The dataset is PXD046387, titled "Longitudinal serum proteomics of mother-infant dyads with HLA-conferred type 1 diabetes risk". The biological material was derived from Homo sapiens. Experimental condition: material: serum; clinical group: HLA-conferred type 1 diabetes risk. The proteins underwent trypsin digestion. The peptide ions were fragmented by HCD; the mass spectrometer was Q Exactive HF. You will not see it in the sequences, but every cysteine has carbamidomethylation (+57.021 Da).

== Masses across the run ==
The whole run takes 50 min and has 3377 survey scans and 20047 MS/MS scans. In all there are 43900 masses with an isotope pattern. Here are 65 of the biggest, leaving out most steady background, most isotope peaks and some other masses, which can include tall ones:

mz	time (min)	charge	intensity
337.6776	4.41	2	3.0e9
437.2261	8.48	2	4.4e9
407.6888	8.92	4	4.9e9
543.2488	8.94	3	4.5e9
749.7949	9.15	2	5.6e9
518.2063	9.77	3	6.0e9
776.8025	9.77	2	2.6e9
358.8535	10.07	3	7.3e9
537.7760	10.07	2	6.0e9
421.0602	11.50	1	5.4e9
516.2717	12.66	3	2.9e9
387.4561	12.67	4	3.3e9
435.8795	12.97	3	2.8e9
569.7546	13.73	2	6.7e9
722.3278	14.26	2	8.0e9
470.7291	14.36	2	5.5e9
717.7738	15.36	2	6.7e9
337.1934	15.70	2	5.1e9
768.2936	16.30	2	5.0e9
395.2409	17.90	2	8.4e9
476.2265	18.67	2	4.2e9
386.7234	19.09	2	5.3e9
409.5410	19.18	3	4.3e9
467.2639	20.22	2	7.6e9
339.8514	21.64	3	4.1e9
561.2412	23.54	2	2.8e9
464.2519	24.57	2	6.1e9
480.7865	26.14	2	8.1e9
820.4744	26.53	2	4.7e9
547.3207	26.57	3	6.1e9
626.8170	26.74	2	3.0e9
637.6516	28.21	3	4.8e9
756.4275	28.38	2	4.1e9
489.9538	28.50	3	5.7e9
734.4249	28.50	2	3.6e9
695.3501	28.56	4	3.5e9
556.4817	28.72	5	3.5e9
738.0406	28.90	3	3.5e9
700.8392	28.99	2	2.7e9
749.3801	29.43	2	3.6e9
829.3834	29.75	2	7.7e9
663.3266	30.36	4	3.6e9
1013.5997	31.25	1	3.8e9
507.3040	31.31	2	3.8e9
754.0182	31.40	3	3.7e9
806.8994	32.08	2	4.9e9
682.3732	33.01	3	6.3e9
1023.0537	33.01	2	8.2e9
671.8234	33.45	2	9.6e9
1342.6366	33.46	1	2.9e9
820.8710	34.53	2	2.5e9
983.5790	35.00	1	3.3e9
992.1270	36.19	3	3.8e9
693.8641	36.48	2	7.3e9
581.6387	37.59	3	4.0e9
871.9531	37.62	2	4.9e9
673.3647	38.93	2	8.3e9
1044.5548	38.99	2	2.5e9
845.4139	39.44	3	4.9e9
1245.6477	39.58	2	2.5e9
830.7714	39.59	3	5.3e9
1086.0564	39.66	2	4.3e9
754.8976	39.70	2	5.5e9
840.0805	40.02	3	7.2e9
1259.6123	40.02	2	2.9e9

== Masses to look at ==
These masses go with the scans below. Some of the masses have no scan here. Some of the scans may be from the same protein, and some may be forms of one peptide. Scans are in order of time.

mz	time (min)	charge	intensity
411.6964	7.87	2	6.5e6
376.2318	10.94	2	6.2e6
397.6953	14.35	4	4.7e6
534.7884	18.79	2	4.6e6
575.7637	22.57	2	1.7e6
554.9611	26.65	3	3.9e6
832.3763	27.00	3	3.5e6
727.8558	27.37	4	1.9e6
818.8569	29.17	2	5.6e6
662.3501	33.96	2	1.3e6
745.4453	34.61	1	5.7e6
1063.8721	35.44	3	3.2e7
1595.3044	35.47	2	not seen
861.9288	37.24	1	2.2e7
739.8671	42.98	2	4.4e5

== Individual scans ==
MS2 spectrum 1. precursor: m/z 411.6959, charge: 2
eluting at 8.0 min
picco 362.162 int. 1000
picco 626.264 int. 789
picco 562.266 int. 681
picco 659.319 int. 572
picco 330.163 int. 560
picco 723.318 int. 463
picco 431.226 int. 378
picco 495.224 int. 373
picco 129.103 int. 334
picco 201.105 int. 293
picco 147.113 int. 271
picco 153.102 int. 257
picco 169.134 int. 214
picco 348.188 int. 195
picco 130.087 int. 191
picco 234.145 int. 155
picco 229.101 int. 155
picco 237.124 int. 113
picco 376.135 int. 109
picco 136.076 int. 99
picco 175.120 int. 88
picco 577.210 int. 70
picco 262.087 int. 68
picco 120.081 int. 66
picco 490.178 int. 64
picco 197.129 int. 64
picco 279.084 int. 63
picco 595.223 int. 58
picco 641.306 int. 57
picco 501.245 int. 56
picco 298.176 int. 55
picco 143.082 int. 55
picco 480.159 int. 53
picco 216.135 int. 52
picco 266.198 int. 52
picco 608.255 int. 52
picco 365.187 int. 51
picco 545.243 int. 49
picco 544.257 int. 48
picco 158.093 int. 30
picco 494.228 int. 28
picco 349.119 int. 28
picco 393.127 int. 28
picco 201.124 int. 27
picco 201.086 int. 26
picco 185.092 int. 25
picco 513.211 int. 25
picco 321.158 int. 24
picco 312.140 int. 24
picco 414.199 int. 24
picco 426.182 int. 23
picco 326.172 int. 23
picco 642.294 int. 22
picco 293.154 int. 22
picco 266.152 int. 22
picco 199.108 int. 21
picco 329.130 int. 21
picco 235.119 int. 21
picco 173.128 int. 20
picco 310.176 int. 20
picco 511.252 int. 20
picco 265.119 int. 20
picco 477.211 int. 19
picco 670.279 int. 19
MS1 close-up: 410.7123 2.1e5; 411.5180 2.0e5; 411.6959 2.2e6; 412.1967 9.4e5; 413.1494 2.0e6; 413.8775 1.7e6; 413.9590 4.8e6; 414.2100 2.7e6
Interpreted peaks: 147.113 y1 +K | 234.145 y2 +S | 348.188 y3 +N | 495.224 y4 +M(+15.99) | 626.264 y5 +M | 723.318 y6 +P | 362.162 y6^2 | 197.129 b2 +VP | 129.103 y1-H2O | 130.087 y1-NH3 | 216.135 y2-H2O | 431.226 y4-CH4SO | 477.211 y4-H2O | 562.266 y5-CH4SO | 608.255 y5-H2O | 659.319 y6-CH4SO | 330.163 y6-CH4SO^2 | 169.134 a2 | 201.105 PM-CO internal | 229.101 PM internal | 262.087 M(+15.99)N internal | 279.084 MM(+15.99) internal | 349.119 M(+15.99)NS internal | 376.135 PMM(+15.99) internal | 393.127 MM(+15.99)N internal | 480.159 MM(+15.99)NS internal | 490.178 PMM(+15.99)N internal | 577.210 PMM(+15.99)NS internal
ID: VPMM(+15.99)NSK, probability 98%
From: Plasma protease C1 inhibitor (SERPING1, P05155)

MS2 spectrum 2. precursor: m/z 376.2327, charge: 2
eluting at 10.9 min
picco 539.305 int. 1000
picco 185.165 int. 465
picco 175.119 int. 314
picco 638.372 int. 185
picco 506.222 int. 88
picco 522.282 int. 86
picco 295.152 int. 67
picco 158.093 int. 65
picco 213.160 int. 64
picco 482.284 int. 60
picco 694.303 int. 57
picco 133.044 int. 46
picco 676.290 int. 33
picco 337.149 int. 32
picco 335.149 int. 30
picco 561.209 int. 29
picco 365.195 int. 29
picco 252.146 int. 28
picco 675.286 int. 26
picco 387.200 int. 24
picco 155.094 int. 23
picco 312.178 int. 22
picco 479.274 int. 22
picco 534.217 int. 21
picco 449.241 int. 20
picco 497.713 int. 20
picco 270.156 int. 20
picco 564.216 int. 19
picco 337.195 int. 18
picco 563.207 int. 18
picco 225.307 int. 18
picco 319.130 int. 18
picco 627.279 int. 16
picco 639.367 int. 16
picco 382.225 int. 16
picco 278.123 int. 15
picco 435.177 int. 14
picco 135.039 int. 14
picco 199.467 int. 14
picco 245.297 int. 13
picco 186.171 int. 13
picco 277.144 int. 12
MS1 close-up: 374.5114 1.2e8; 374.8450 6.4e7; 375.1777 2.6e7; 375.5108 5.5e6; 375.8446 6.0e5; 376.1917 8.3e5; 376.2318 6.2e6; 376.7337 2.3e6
Interpreted peaks: 175.119 y1 +R | 312.178 y2 +H | 482.284 y4 +GL | 539.305 y5 +G | 270.156 y5^2 | 638.372 y6 +V | 213.160 b2 +LV | 158.093 y1-NH3 | 295.152 y2-NH3 | 522.282 y5-NH3 | 185.165 a2 | 365.195 GGLH internal
ID: LVGGLHR, probability 98%
From: CD5 antigen-like (CD5L, O43866)

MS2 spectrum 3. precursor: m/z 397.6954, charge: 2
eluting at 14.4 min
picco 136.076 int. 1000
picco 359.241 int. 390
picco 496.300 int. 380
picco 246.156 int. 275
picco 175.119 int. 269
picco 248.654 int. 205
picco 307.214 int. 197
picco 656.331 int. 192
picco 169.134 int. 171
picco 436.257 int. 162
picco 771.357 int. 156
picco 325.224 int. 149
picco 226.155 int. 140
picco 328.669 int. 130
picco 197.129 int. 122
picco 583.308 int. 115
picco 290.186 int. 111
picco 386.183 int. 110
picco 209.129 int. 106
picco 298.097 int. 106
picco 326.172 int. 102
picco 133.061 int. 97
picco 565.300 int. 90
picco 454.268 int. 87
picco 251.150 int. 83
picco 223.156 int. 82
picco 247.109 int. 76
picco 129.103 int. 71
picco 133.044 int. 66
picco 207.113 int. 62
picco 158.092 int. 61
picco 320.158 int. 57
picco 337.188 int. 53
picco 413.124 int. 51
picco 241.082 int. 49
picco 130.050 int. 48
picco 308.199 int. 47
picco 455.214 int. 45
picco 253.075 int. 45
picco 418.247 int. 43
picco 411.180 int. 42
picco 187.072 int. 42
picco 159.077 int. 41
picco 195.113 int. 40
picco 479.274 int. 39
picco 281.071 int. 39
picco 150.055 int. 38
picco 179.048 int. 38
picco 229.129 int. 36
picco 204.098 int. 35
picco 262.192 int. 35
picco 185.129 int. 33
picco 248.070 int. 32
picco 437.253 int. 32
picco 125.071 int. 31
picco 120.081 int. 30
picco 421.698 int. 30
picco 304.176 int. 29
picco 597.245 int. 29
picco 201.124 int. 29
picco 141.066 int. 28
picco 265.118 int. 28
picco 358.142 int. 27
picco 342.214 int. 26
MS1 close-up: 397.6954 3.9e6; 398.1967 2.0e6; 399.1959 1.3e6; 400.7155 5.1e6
Interpreted peaks: no ion series assigned
ID: unidentified

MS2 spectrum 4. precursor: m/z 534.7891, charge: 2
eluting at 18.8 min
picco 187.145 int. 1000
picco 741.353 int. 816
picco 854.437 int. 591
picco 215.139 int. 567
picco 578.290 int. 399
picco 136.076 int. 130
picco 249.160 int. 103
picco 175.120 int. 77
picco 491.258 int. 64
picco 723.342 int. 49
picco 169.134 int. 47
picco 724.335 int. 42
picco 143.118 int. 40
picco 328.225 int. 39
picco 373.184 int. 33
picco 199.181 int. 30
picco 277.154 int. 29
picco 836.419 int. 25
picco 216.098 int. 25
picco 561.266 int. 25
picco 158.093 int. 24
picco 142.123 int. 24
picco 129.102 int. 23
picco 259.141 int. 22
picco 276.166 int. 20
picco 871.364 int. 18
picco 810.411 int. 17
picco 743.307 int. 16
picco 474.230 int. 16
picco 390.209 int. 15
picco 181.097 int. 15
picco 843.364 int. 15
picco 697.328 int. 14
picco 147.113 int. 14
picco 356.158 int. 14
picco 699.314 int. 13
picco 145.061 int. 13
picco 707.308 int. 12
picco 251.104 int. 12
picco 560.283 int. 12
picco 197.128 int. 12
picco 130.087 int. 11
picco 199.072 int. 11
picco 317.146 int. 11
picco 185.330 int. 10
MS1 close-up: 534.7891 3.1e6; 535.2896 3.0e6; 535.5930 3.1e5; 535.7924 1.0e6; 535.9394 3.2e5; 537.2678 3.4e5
Interpreted peaks: 175.120 y1 +R | 276.166 y2 +T | 390.209 y3 +N | 491.258 y4 +T | 578.290 y5 +S | 741.353 y6 +Y | 854.437 y7 +I | 215.139 b2 +TL | 328.225 b3 +I | 158.093 y1-NH3 | 259.141 y2-NH3 | 373.184 y3-NH3 | 474.230 y4-NH3 | 560.283 y5-H2O | 561.266 y5-NH3 | 723.342 y6-H2O | 836.419 y7-H2O | 197.128 b2-H2O | 187.145 a2 | 216.098 TN internal | 249.160 IY-CO internal | 251.104 YS internal | 277.154 IY internal | 317.146 TNT internal | 136.076 immonium Y
ID: TLIYSTNTR, probability 99%
From: Immunoglobulin lambda variable 8-61 (IGLV8-61, A0A075B6I0)

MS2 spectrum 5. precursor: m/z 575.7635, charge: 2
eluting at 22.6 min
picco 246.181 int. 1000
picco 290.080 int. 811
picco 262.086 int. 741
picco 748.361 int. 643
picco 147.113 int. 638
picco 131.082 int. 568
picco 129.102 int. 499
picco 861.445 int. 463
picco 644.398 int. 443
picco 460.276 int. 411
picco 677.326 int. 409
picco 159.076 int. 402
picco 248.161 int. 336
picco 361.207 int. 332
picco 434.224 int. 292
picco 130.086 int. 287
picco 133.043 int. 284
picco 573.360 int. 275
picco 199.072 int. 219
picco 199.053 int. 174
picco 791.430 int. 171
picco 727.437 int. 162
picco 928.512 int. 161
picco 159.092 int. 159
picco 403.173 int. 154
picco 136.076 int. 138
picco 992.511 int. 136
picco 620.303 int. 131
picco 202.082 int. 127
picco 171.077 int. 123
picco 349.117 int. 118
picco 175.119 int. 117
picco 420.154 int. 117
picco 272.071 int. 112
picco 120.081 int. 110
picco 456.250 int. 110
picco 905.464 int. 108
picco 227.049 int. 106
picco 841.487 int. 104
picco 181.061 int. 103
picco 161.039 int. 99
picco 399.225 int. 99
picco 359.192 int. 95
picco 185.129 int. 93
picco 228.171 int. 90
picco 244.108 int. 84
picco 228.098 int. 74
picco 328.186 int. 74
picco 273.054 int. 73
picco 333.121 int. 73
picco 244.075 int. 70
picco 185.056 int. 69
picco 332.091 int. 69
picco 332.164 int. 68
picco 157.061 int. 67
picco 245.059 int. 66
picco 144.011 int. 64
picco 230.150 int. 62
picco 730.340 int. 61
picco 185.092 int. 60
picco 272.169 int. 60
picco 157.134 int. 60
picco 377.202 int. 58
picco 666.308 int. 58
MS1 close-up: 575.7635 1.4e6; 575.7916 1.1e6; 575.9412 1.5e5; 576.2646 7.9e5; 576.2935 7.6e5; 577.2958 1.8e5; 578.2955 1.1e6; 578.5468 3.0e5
Interpreted peaks: 147.113 y1 +K | 248.161 y2 +T | 377.202 y3 +E | 434.224 y4 +G | 620.303 y5 +W | 677.326 y6 +G | 748.361 y7 +A | 861.445 y8 +I | 290.080 b2 +CE | 129.102 y1-H2O | 130.086 y1-NH3 | 230.150 y2-H2O | 359.192 y3-H2O | 272.071 b2-H2O | 133.043 a1 | 262.086 a2 | 157.134 IA-CO internal | 185.129 IA internal | 244.108 GW internal | 159.092 immonium W
ID: CEIAGWGETK, probability 99%
From: Hepatocyte growth factor-like protein (MST1, P26927) (or a close relative)
Probable second peptide in the scan: SASNM(+15.99)AIVDVK [z=2] - 159.076 b2 | 246.181 y2 | 361.207 y3 | 460.276 y4 | 573.360 y5 | 644.398 y6 | 791.430 y7 | 992.511 y9

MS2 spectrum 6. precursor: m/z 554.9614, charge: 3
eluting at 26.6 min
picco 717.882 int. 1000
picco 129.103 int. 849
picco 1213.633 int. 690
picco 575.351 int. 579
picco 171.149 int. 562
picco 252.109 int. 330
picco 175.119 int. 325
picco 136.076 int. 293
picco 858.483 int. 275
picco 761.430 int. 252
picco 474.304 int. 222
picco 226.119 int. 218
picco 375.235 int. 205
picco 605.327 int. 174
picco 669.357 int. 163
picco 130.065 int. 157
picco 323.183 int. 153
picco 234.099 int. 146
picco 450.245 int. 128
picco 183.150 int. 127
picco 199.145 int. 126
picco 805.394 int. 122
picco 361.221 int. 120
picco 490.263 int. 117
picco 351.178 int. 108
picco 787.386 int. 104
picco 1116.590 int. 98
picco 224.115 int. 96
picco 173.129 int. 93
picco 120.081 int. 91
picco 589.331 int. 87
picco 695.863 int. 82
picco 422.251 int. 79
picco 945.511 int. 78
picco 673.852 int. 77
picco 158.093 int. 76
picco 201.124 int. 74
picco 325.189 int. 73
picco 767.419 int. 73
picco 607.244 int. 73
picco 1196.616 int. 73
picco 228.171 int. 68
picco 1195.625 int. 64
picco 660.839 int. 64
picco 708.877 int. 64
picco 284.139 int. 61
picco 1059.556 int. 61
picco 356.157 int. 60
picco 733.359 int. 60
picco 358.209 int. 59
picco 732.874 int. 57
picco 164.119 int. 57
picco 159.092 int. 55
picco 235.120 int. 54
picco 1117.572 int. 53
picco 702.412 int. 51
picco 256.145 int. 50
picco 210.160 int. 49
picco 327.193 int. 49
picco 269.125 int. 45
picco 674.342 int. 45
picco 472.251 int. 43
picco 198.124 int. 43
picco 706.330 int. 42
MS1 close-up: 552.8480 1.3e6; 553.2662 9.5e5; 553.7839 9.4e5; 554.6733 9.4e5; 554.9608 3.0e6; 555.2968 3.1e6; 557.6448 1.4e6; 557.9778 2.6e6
Interpreted peaks: 175.119 y1 +R | 375.235 y3 +SL | 474.304 y4 +V | 575.351 y5 +T | 761.430 y6 +W | 858.483 y7 +P | 945.511 y8 +S | 1059.556 y9 +N | 1116.590 y10 +G | 1213.633 y11 +P | 732.874 y14^2 +GGH | 199.145 b2 +VV | 450.245 b5 +GGH | 805.394 b9 | 158.093 y1-NH3 | 358.209 y3-NH3 | 1195.625 y11-H2O | 1196.616 y11-NH3 | 787.386 b9-H2O | 171.149 a2 | 228.171 a3 | 422.251 a5 | 173.129 TV-CO internal | 201.124 TV internal | 235.120 HP internal | 252.109 GGH internal | 256.145 PW-CO internal | 269.125 PGN internal | 284.139 PW internal | 351.178 VGGH internal | 356.157 PGNS internal | 159.092 immonium W
ID: VVGGHPGNSPWTVSLR, probability 99%
From: Hepatocyte growth factor-like protein (MST1, P26927)

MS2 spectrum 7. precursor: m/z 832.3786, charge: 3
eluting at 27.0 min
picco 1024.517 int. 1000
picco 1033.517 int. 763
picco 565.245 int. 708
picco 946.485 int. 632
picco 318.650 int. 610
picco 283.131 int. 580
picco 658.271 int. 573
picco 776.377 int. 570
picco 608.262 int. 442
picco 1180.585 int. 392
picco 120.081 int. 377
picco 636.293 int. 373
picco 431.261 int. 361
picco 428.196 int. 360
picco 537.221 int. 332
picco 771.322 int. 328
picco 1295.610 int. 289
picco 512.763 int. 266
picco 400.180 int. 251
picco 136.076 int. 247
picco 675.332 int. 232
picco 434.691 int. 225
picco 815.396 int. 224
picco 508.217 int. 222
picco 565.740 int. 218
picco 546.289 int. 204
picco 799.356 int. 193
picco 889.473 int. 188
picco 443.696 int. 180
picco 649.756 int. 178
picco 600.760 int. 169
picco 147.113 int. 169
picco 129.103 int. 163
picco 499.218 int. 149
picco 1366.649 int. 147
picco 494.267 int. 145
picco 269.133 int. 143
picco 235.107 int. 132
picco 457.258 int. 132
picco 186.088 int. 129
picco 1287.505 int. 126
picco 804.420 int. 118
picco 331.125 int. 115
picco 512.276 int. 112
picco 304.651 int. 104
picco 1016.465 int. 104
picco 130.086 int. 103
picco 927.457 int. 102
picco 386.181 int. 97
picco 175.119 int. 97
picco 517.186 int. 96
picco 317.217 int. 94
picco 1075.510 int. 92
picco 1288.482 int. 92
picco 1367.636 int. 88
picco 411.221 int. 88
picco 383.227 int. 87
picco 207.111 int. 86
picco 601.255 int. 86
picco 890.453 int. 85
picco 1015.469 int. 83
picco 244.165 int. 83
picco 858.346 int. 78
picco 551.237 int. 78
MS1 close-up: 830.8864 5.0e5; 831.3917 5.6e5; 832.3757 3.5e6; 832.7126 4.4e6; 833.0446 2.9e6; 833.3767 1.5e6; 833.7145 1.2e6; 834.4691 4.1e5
Interpreted peaks: no ion series assigned
ID: no confident match

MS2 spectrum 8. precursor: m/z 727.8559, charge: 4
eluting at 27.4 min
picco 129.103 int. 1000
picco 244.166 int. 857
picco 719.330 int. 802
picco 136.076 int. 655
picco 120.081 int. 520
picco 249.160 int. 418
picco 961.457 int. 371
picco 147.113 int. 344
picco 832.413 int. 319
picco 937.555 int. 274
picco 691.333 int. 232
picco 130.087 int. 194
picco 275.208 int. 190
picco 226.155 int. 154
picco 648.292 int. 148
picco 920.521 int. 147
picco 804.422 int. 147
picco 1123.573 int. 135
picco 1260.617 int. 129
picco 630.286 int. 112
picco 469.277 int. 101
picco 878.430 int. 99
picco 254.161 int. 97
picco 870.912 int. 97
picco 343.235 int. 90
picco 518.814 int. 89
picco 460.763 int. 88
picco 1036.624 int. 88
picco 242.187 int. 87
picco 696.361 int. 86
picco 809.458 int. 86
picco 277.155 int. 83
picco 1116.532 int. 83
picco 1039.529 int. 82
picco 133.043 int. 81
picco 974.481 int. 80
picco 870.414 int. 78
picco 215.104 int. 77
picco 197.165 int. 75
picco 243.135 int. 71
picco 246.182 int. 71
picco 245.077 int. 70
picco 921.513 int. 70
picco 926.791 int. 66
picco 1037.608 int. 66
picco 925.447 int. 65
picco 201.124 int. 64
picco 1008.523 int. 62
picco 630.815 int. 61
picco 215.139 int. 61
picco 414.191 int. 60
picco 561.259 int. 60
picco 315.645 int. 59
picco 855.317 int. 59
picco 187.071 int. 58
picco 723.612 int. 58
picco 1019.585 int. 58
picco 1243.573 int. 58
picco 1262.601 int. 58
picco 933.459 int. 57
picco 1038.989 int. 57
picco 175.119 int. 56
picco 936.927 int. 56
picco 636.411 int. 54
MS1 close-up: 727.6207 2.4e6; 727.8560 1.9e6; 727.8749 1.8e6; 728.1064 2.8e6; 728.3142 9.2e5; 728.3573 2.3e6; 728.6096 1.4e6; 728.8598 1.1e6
Interpreted peaks: 147.113 y1 +K | 246.182 y2 +V | 719.330 b6 | 832.413 b7 +L | 933.459 b8 +T | 129.103 y1-H2O | 130.087 y1-NH3 | 1243.573 y21-H2O^2 | 1038.989 b17-NH3^2 | 691.333 a6 | 133.043 immonium C(cam) | 136.076 immonium Y
ID: KSWMEGLTLQDYSEHCKHNESVVK picked at isotope +3, probability 55% / none of these, probability 45%
From: 26S proteasome non-ATPase regulatory subunit 14 (PSMD14, O00487), if the peptide is right

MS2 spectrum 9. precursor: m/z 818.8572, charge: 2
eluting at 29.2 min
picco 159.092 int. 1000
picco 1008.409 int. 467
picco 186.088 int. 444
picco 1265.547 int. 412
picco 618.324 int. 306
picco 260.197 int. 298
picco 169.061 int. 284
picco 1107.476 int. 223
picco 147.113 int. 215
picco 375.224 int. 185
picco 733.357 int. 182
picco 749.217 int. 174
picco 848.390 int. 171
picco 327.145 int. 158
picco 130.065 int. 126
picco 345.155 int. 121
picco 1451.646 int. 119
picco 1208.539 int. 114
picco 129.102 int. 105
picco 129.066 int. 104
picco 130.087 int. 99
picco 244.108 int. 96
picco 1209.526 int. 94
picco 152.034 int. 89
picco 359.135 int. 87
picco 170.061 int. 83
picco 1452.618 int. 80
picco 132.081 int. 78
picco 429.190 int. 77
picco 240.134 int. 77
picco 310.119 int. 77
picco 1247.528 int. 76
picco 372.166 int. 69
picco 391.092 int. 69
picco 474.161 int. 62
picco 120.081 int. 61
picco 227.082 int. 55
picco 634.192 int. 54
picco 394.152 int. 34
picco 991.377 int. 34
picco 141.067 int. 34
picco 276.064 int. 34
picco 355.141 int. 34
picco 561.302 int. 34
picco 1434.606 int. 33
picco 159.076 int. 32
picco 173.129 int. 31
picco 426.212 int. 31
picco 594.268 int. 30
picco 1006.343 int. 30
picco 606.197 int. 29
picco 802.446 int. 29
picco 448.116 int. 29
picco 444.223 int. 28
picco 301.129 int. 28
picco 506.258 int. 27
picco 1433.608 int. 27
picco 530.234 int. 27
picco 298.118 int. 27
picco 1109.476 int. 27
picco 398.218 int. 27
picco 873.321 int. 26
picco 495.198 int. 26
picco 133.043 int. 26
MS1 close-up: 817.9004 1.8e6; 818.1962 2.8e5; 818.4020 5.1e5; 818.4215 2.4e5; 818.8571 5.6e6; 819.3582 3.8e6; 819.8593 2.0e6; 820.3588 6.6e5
Interpreted peaks: 147.113 y1 +K | 260.197 y2 +I | 375.224 y3 +D | 561.302 y4 +W | 618.324 y5 +G | 733.357 y6 +D | 1008.409 y8 +CD | 1107.476 y9 +V | 1208.539 y10 +T | 1265.547 y11 +G | 186.088 b2 +GQ | 372.166 b3 +W | 429.190 b4 +G | 530.234 b5 +T | 129.102 y1-H2O | 130.087 y1-NH3 | 991.377 y8-NH3 | 1247.528 y11-H2O | 1433.608 y12-H2O | 1434.606 y12-NH3 | 169.061 b2-NH3 | 355.141 b3-NH3 | 141.067 GT-H2O internal | 159.076 GT internal | 244.108 WG internal | 276.064 CD internal | 327.145 WGT-H2O internal | 345.155 WGT internal | 359.135 DGW internal | 391.092 CDD internal | 444.223 WGTV internal | 448.116 CDDG internal | 474.161 DDGW internal | 133.043 immonium C(cam) | 159.092 immonium W
ID: GQWGTVCDDGWDIK, probability 99%
From: CD5 antigen-like (CD5L, O43866)

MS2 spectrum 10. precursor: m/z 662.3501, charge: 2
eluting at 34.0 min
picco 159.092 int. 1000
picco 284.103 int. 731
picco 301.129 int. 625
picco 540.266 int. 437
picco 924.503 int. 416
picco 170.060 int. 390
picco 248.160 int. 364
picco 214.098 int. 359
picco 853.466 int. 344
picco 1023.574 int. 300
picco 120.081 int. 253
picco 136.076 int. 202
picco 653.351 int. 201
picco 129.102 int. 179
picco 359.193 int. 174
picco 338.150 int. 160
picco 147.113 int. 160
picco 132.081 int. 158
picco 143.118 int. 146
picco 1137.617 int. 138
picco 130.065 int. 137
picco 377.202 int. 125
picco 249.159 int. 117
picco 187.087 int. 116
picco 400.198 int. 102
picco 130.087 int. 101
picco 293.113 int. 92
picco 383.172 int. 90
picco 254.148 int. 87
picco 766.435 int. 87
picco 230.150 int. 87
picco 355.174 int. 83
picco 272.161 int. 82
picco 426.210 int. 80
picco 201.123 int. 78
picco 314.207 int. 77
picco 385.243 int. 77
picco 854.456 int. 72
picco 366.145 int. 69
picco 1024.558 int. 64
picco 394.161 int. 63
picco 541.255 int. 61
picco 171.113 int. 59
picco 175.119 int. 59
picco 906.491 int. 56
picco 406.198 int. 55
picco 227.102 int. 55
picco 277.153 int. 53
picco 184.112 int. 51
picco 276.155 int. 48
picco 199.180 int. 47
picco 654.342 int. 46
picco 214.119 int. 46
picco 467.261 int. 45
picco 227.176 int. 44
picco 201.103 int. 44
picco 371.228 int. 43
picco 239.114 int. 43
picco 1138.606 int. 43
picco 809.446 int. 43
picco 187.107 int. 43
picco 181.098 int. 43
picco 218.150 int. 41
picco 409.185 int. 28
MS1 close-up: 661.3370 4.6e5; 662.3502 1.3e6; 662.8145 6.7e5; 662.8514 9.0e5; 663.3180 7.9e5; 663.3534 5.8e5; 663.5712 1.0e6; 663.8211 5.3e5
Interpreted peaks: 147.113 y1 +K | 248.160 y2 +T | 377.202 y3 +E | 540.266 y4 +Y | 653.351 y5 +I | 766.435 y6 +L | 853.466 y7 +S | 924.503 y8 +A | 1023.574 y9 +V | 1137.617 y10 +N | 301.129 b2 +WN | 400.198 b3 +V | 129.102 y1-H2O | 130.087 y1-NH3 | 230.150 y2-H2O | 359.193 y3-H2O | 906.491 y8-H2O | 284.103 b2-NH3 | 383.172 b3-NH3 | 143.118 VA-CO internal | 171.113 VA internal | 199.180 LI-CO internal | 201.123 SL internal | 214.119 NV internal | 227.176 LI internal | 249.159 IY-CO internal | 254.148 ASL-H2O internal | 272.161 ASL internal | 277.153 IY internal | 293.113 YE internal | 314.207 SLI internal | 371.228 VASL internal | 385.243 ASLI internal | 394.161 YET internal | 406.198 IYE internal | 136.076 immonium Y | 159.092 immonium W
ID: WNVASLIYETK, probability 99%
From: Complement component C9 (C9, P02748)

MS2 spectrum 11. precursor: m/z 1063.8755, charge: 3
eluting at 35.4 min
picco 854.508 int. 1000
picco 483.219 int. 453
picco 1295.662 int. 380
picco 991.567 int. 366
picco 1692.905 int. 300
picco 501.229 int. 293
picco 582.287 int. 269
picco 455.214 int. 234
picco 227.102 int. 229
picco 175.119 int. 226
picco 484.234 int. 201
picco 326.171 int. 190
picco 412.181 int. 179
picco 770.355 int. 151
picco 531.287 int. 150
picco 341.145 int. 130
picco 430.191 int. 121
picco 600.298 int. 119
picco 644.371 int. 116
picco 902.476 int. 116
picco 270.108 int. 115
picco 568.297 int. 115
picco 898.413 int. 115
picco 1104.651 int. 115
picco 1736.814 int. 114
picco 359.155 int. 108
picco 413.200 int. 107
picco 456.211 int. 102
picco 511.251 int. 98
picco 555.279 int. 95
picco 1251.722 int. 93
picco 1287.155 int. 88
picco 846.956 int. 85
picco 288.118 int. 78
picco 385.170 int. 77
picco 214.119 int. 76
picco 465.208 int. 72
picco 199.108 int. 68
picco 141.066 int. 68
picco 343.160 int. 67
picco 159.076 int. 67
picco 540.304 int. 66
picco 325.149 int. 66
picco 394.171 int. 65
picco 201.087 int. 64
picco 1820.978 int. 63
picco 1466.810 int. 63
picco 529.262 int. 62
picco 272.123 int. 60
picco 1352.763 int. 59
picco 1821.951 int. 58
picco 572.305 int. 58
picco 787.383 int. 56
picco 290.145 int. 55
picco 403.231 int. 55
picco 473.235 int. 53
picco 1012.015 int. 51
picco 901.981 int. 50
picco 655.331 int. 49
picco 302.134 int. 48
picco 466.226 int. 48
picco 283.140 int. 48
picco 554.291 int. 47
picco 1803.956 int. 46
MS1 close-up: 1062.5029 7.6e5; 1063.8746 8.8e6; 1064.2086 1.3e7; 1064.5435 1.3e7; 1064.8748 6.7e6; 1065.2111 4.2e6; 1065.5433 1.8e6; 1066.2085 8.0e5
Interpreted peaks: 175.119 y1 +R | 290.145 y2 +D | 403.231 y3 +I | 531.287 y4 +Q | 644.371 y5 +I | 854.508 y7 +PI | 991.567 y8 +H | 1104.651 y9 +L | 1251.722 y10 +F | 1352.763 y11 +T | 1466.810 y12 +N | 1692.905 y14 +PE | 846.956 y14^2 | 1820.978 y15 +Q | 1012.015 y17^2 +SD | 1295.662 y22^2 | 159.076 b2 +GT | 288.118 b3 +E | 359.155 b4 +A | 430.191 b5 +A | 501.229 b6 +A | 600.298 b7 +V | 901.981 y15-H2O^2 | 902.476 y15-NH3^2 | 1287.155 y22-NH3^2 | 141.066 b2-H2O | 270.108 b3-H2O | 341.145 b4-H2O | 412.181 b5-H2O | 483.219 b6-H2O | 582.287 b7-H2O | 473.235 a6 | 572.305 a7 | 199.108 PE-CO internal | 201.087 EA internal | 214.119 AAA internal | 227.102 PE internal | 272.123 EAA internal | 302.134 TEA internal | 326.171 VPE internal | 343.160 EAAA internal | 455.214 PEVE internal | 568.297 PEVEL internal | 655.331 PEVELS internal
ID: GTEAAAVPEVELSDQPENTFLHPIIQIDR, probability 99%
From: Thyroxine-binding globulin (SERPINA7, P05543)

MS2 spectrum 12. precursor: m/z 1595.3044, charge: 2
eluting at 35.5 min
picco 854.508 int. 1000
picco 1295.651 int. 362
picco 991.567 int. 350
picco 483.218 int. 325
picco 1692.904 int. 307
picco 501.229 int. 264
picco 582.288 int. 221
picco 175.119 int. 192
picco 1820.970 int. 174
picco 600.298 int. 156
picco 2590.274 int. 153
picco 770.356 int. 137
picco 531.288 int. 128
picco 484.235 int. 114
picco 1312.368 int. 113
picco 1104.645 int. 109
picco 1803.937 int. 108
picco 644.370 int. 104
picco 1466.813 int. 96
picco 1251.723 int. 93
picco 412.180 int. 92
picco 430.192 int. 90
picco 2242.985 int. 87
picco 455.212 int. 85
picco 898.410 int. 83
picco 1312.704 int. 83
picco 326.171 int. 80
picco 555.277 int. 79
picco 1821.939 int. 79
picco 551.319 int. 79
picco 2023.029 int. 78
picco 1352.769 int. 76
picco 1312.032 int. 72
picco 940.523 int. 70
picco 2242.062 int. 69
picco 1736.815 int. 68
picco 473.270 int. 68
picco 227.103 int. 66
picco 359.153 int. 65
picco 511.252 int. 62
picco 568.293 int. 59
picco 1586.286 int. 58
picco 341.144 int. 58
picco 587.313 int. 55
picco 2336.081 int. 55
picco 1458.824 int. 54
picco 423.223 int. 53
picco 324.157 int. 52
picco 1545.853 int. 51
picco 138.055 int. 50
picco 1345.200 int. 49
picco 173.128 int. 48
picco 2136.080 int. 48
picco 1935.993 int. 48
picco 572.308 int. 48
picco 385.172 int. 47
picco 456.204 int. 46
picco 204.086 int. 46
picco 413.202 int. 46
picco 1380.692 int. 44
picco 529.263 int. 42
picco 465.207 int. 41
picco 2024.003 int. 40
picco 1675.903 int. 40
Same neutral mass as scan 11, at another charge and at about the same time. Shared peaks include that scan's y8, y9, y10, y11, y12, y14, y15 and y22^2.
Interpreted peaks: 175.119 y1 +R | 531.288 y4 +QID | 644.370 y5 +I | 854.508 y7 +PI | 991.567 y8 +H | 1104.645 y9 +L | 1251.723 y10 +F | 1352.769 y11 +T | 1466.813 y12 +N | 1692.904 y14 +PE | 1820.970 y15 +Q | 1935.993 y16 +D | 2023.029 y17 +S | 2136.080 y18 +L | 2590.274 y22 | 1295.651 y22^2 | 1345.200 y23^2 +V | 1380.692 y24^2 +A | 359.153 b4 | 430.192 b5 +A | 501.229 b6 +A | 600.298 b7 +V | 2336.081 b22 | 1675.903 y14-NH3 | 1803.937 y15-NH3 | 341.144 b4-H2O | 412.180 b5-H2O | 483.218 b6-H2O | 582.288 b7-H2O | 1586.286 parent-H2O^2 | 227.103 PE internal | 326.171 VPE internal | 455.212 PEVE internal | 568.293 PEVEL internal
ID: GTEAAAVPEVELSDQPENTFLHPIIQIDR, probability 99%
From: Thyroxine-binding globulin (SERPINA7, P05543)

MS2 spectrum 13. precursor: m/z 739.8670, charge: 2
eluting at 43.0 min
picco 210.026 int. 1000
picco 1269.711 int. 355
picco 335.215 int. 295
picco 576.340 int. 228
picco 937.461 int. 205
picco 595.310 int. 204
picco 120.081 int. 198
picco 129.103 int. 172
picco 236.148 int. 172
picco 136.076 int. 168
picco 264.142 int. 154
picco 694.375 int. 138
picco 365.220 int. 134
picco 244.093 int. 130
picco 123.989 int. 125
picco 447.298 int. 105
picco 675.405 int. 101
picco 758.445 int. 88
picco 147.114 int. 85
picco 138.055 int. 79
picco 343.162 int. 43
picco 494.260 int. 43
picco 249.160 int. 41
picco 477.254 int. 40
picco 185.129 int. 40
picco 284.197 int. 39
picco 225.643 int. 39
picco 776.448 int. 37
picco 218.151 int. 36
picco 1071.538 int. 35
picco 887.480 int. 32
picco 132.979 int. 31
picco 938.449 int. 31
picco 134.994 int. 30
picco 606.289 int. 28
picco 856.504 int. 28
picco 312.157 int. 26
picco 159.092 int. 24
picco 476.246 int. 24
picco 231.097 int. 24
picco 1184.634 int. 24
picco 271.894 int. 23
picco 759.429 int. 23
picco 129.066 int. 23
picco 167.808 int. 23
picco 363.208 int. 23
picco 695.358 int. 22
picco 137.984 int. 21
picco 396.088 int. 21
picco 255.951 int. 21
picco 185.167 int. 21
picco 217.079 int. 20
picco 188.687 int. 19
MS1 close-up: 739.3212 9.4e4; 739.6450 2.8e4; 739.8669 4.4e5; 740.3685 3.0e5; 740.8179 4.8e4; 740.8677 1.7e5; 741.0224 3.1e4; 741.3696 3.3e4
Interpreted peaks: no ion series assigned
ID: no confident match

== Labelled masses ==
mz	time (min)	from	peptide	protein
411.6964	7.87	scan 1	VPMM(+15.99)NSK	SERPING1
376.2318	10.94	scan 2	LVGGLHR	CD5L
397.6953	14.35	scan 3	unknown	-
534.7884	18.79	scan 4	TLIYSTNTR	IGLV8-61
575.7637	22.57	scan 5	CEIAGWGETK	MST1 (or a close relative)
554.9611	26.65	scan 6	VVGGHPGNSPWTVSLR	MST1
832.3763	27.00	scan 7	unknown	-
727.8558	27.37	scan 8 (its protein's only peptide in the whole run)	KSWMEGLTLQDYSEHCKHNESVVK picked at isotope +3 (uncertain)	PSMD14, if the peptide is right (rests on one peptide)
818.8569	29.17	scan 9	GQWGTVCDDGWDIK	CD5L
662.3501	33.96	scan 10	WNVASLIYETK	C9
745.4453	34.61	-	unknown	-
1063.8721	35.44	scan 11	GTEAAAVPEVELSDQPENTFLHPIIQIDR	SERPINA7
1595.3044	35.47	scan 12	GTEAAAVPEVELSDQPENTFLHPIIQIDR	SERPINA7
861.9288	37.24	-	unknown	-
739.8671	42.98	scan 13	unknown	-

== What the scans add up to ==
- Scans 2 and 9: 2 peptides of CD5 antigen-like (CD5L, O43866). These scans cover residues 26-32 and 43-56 of its 347 residues.
- Scans 5 and 6: 2 peptides of Hepatocyte growth factor-like protein (MST1, P26927). These scans cover residues 484-499 and 602-611 of its 711 residues. 1 of the peptides could also come from a close relative.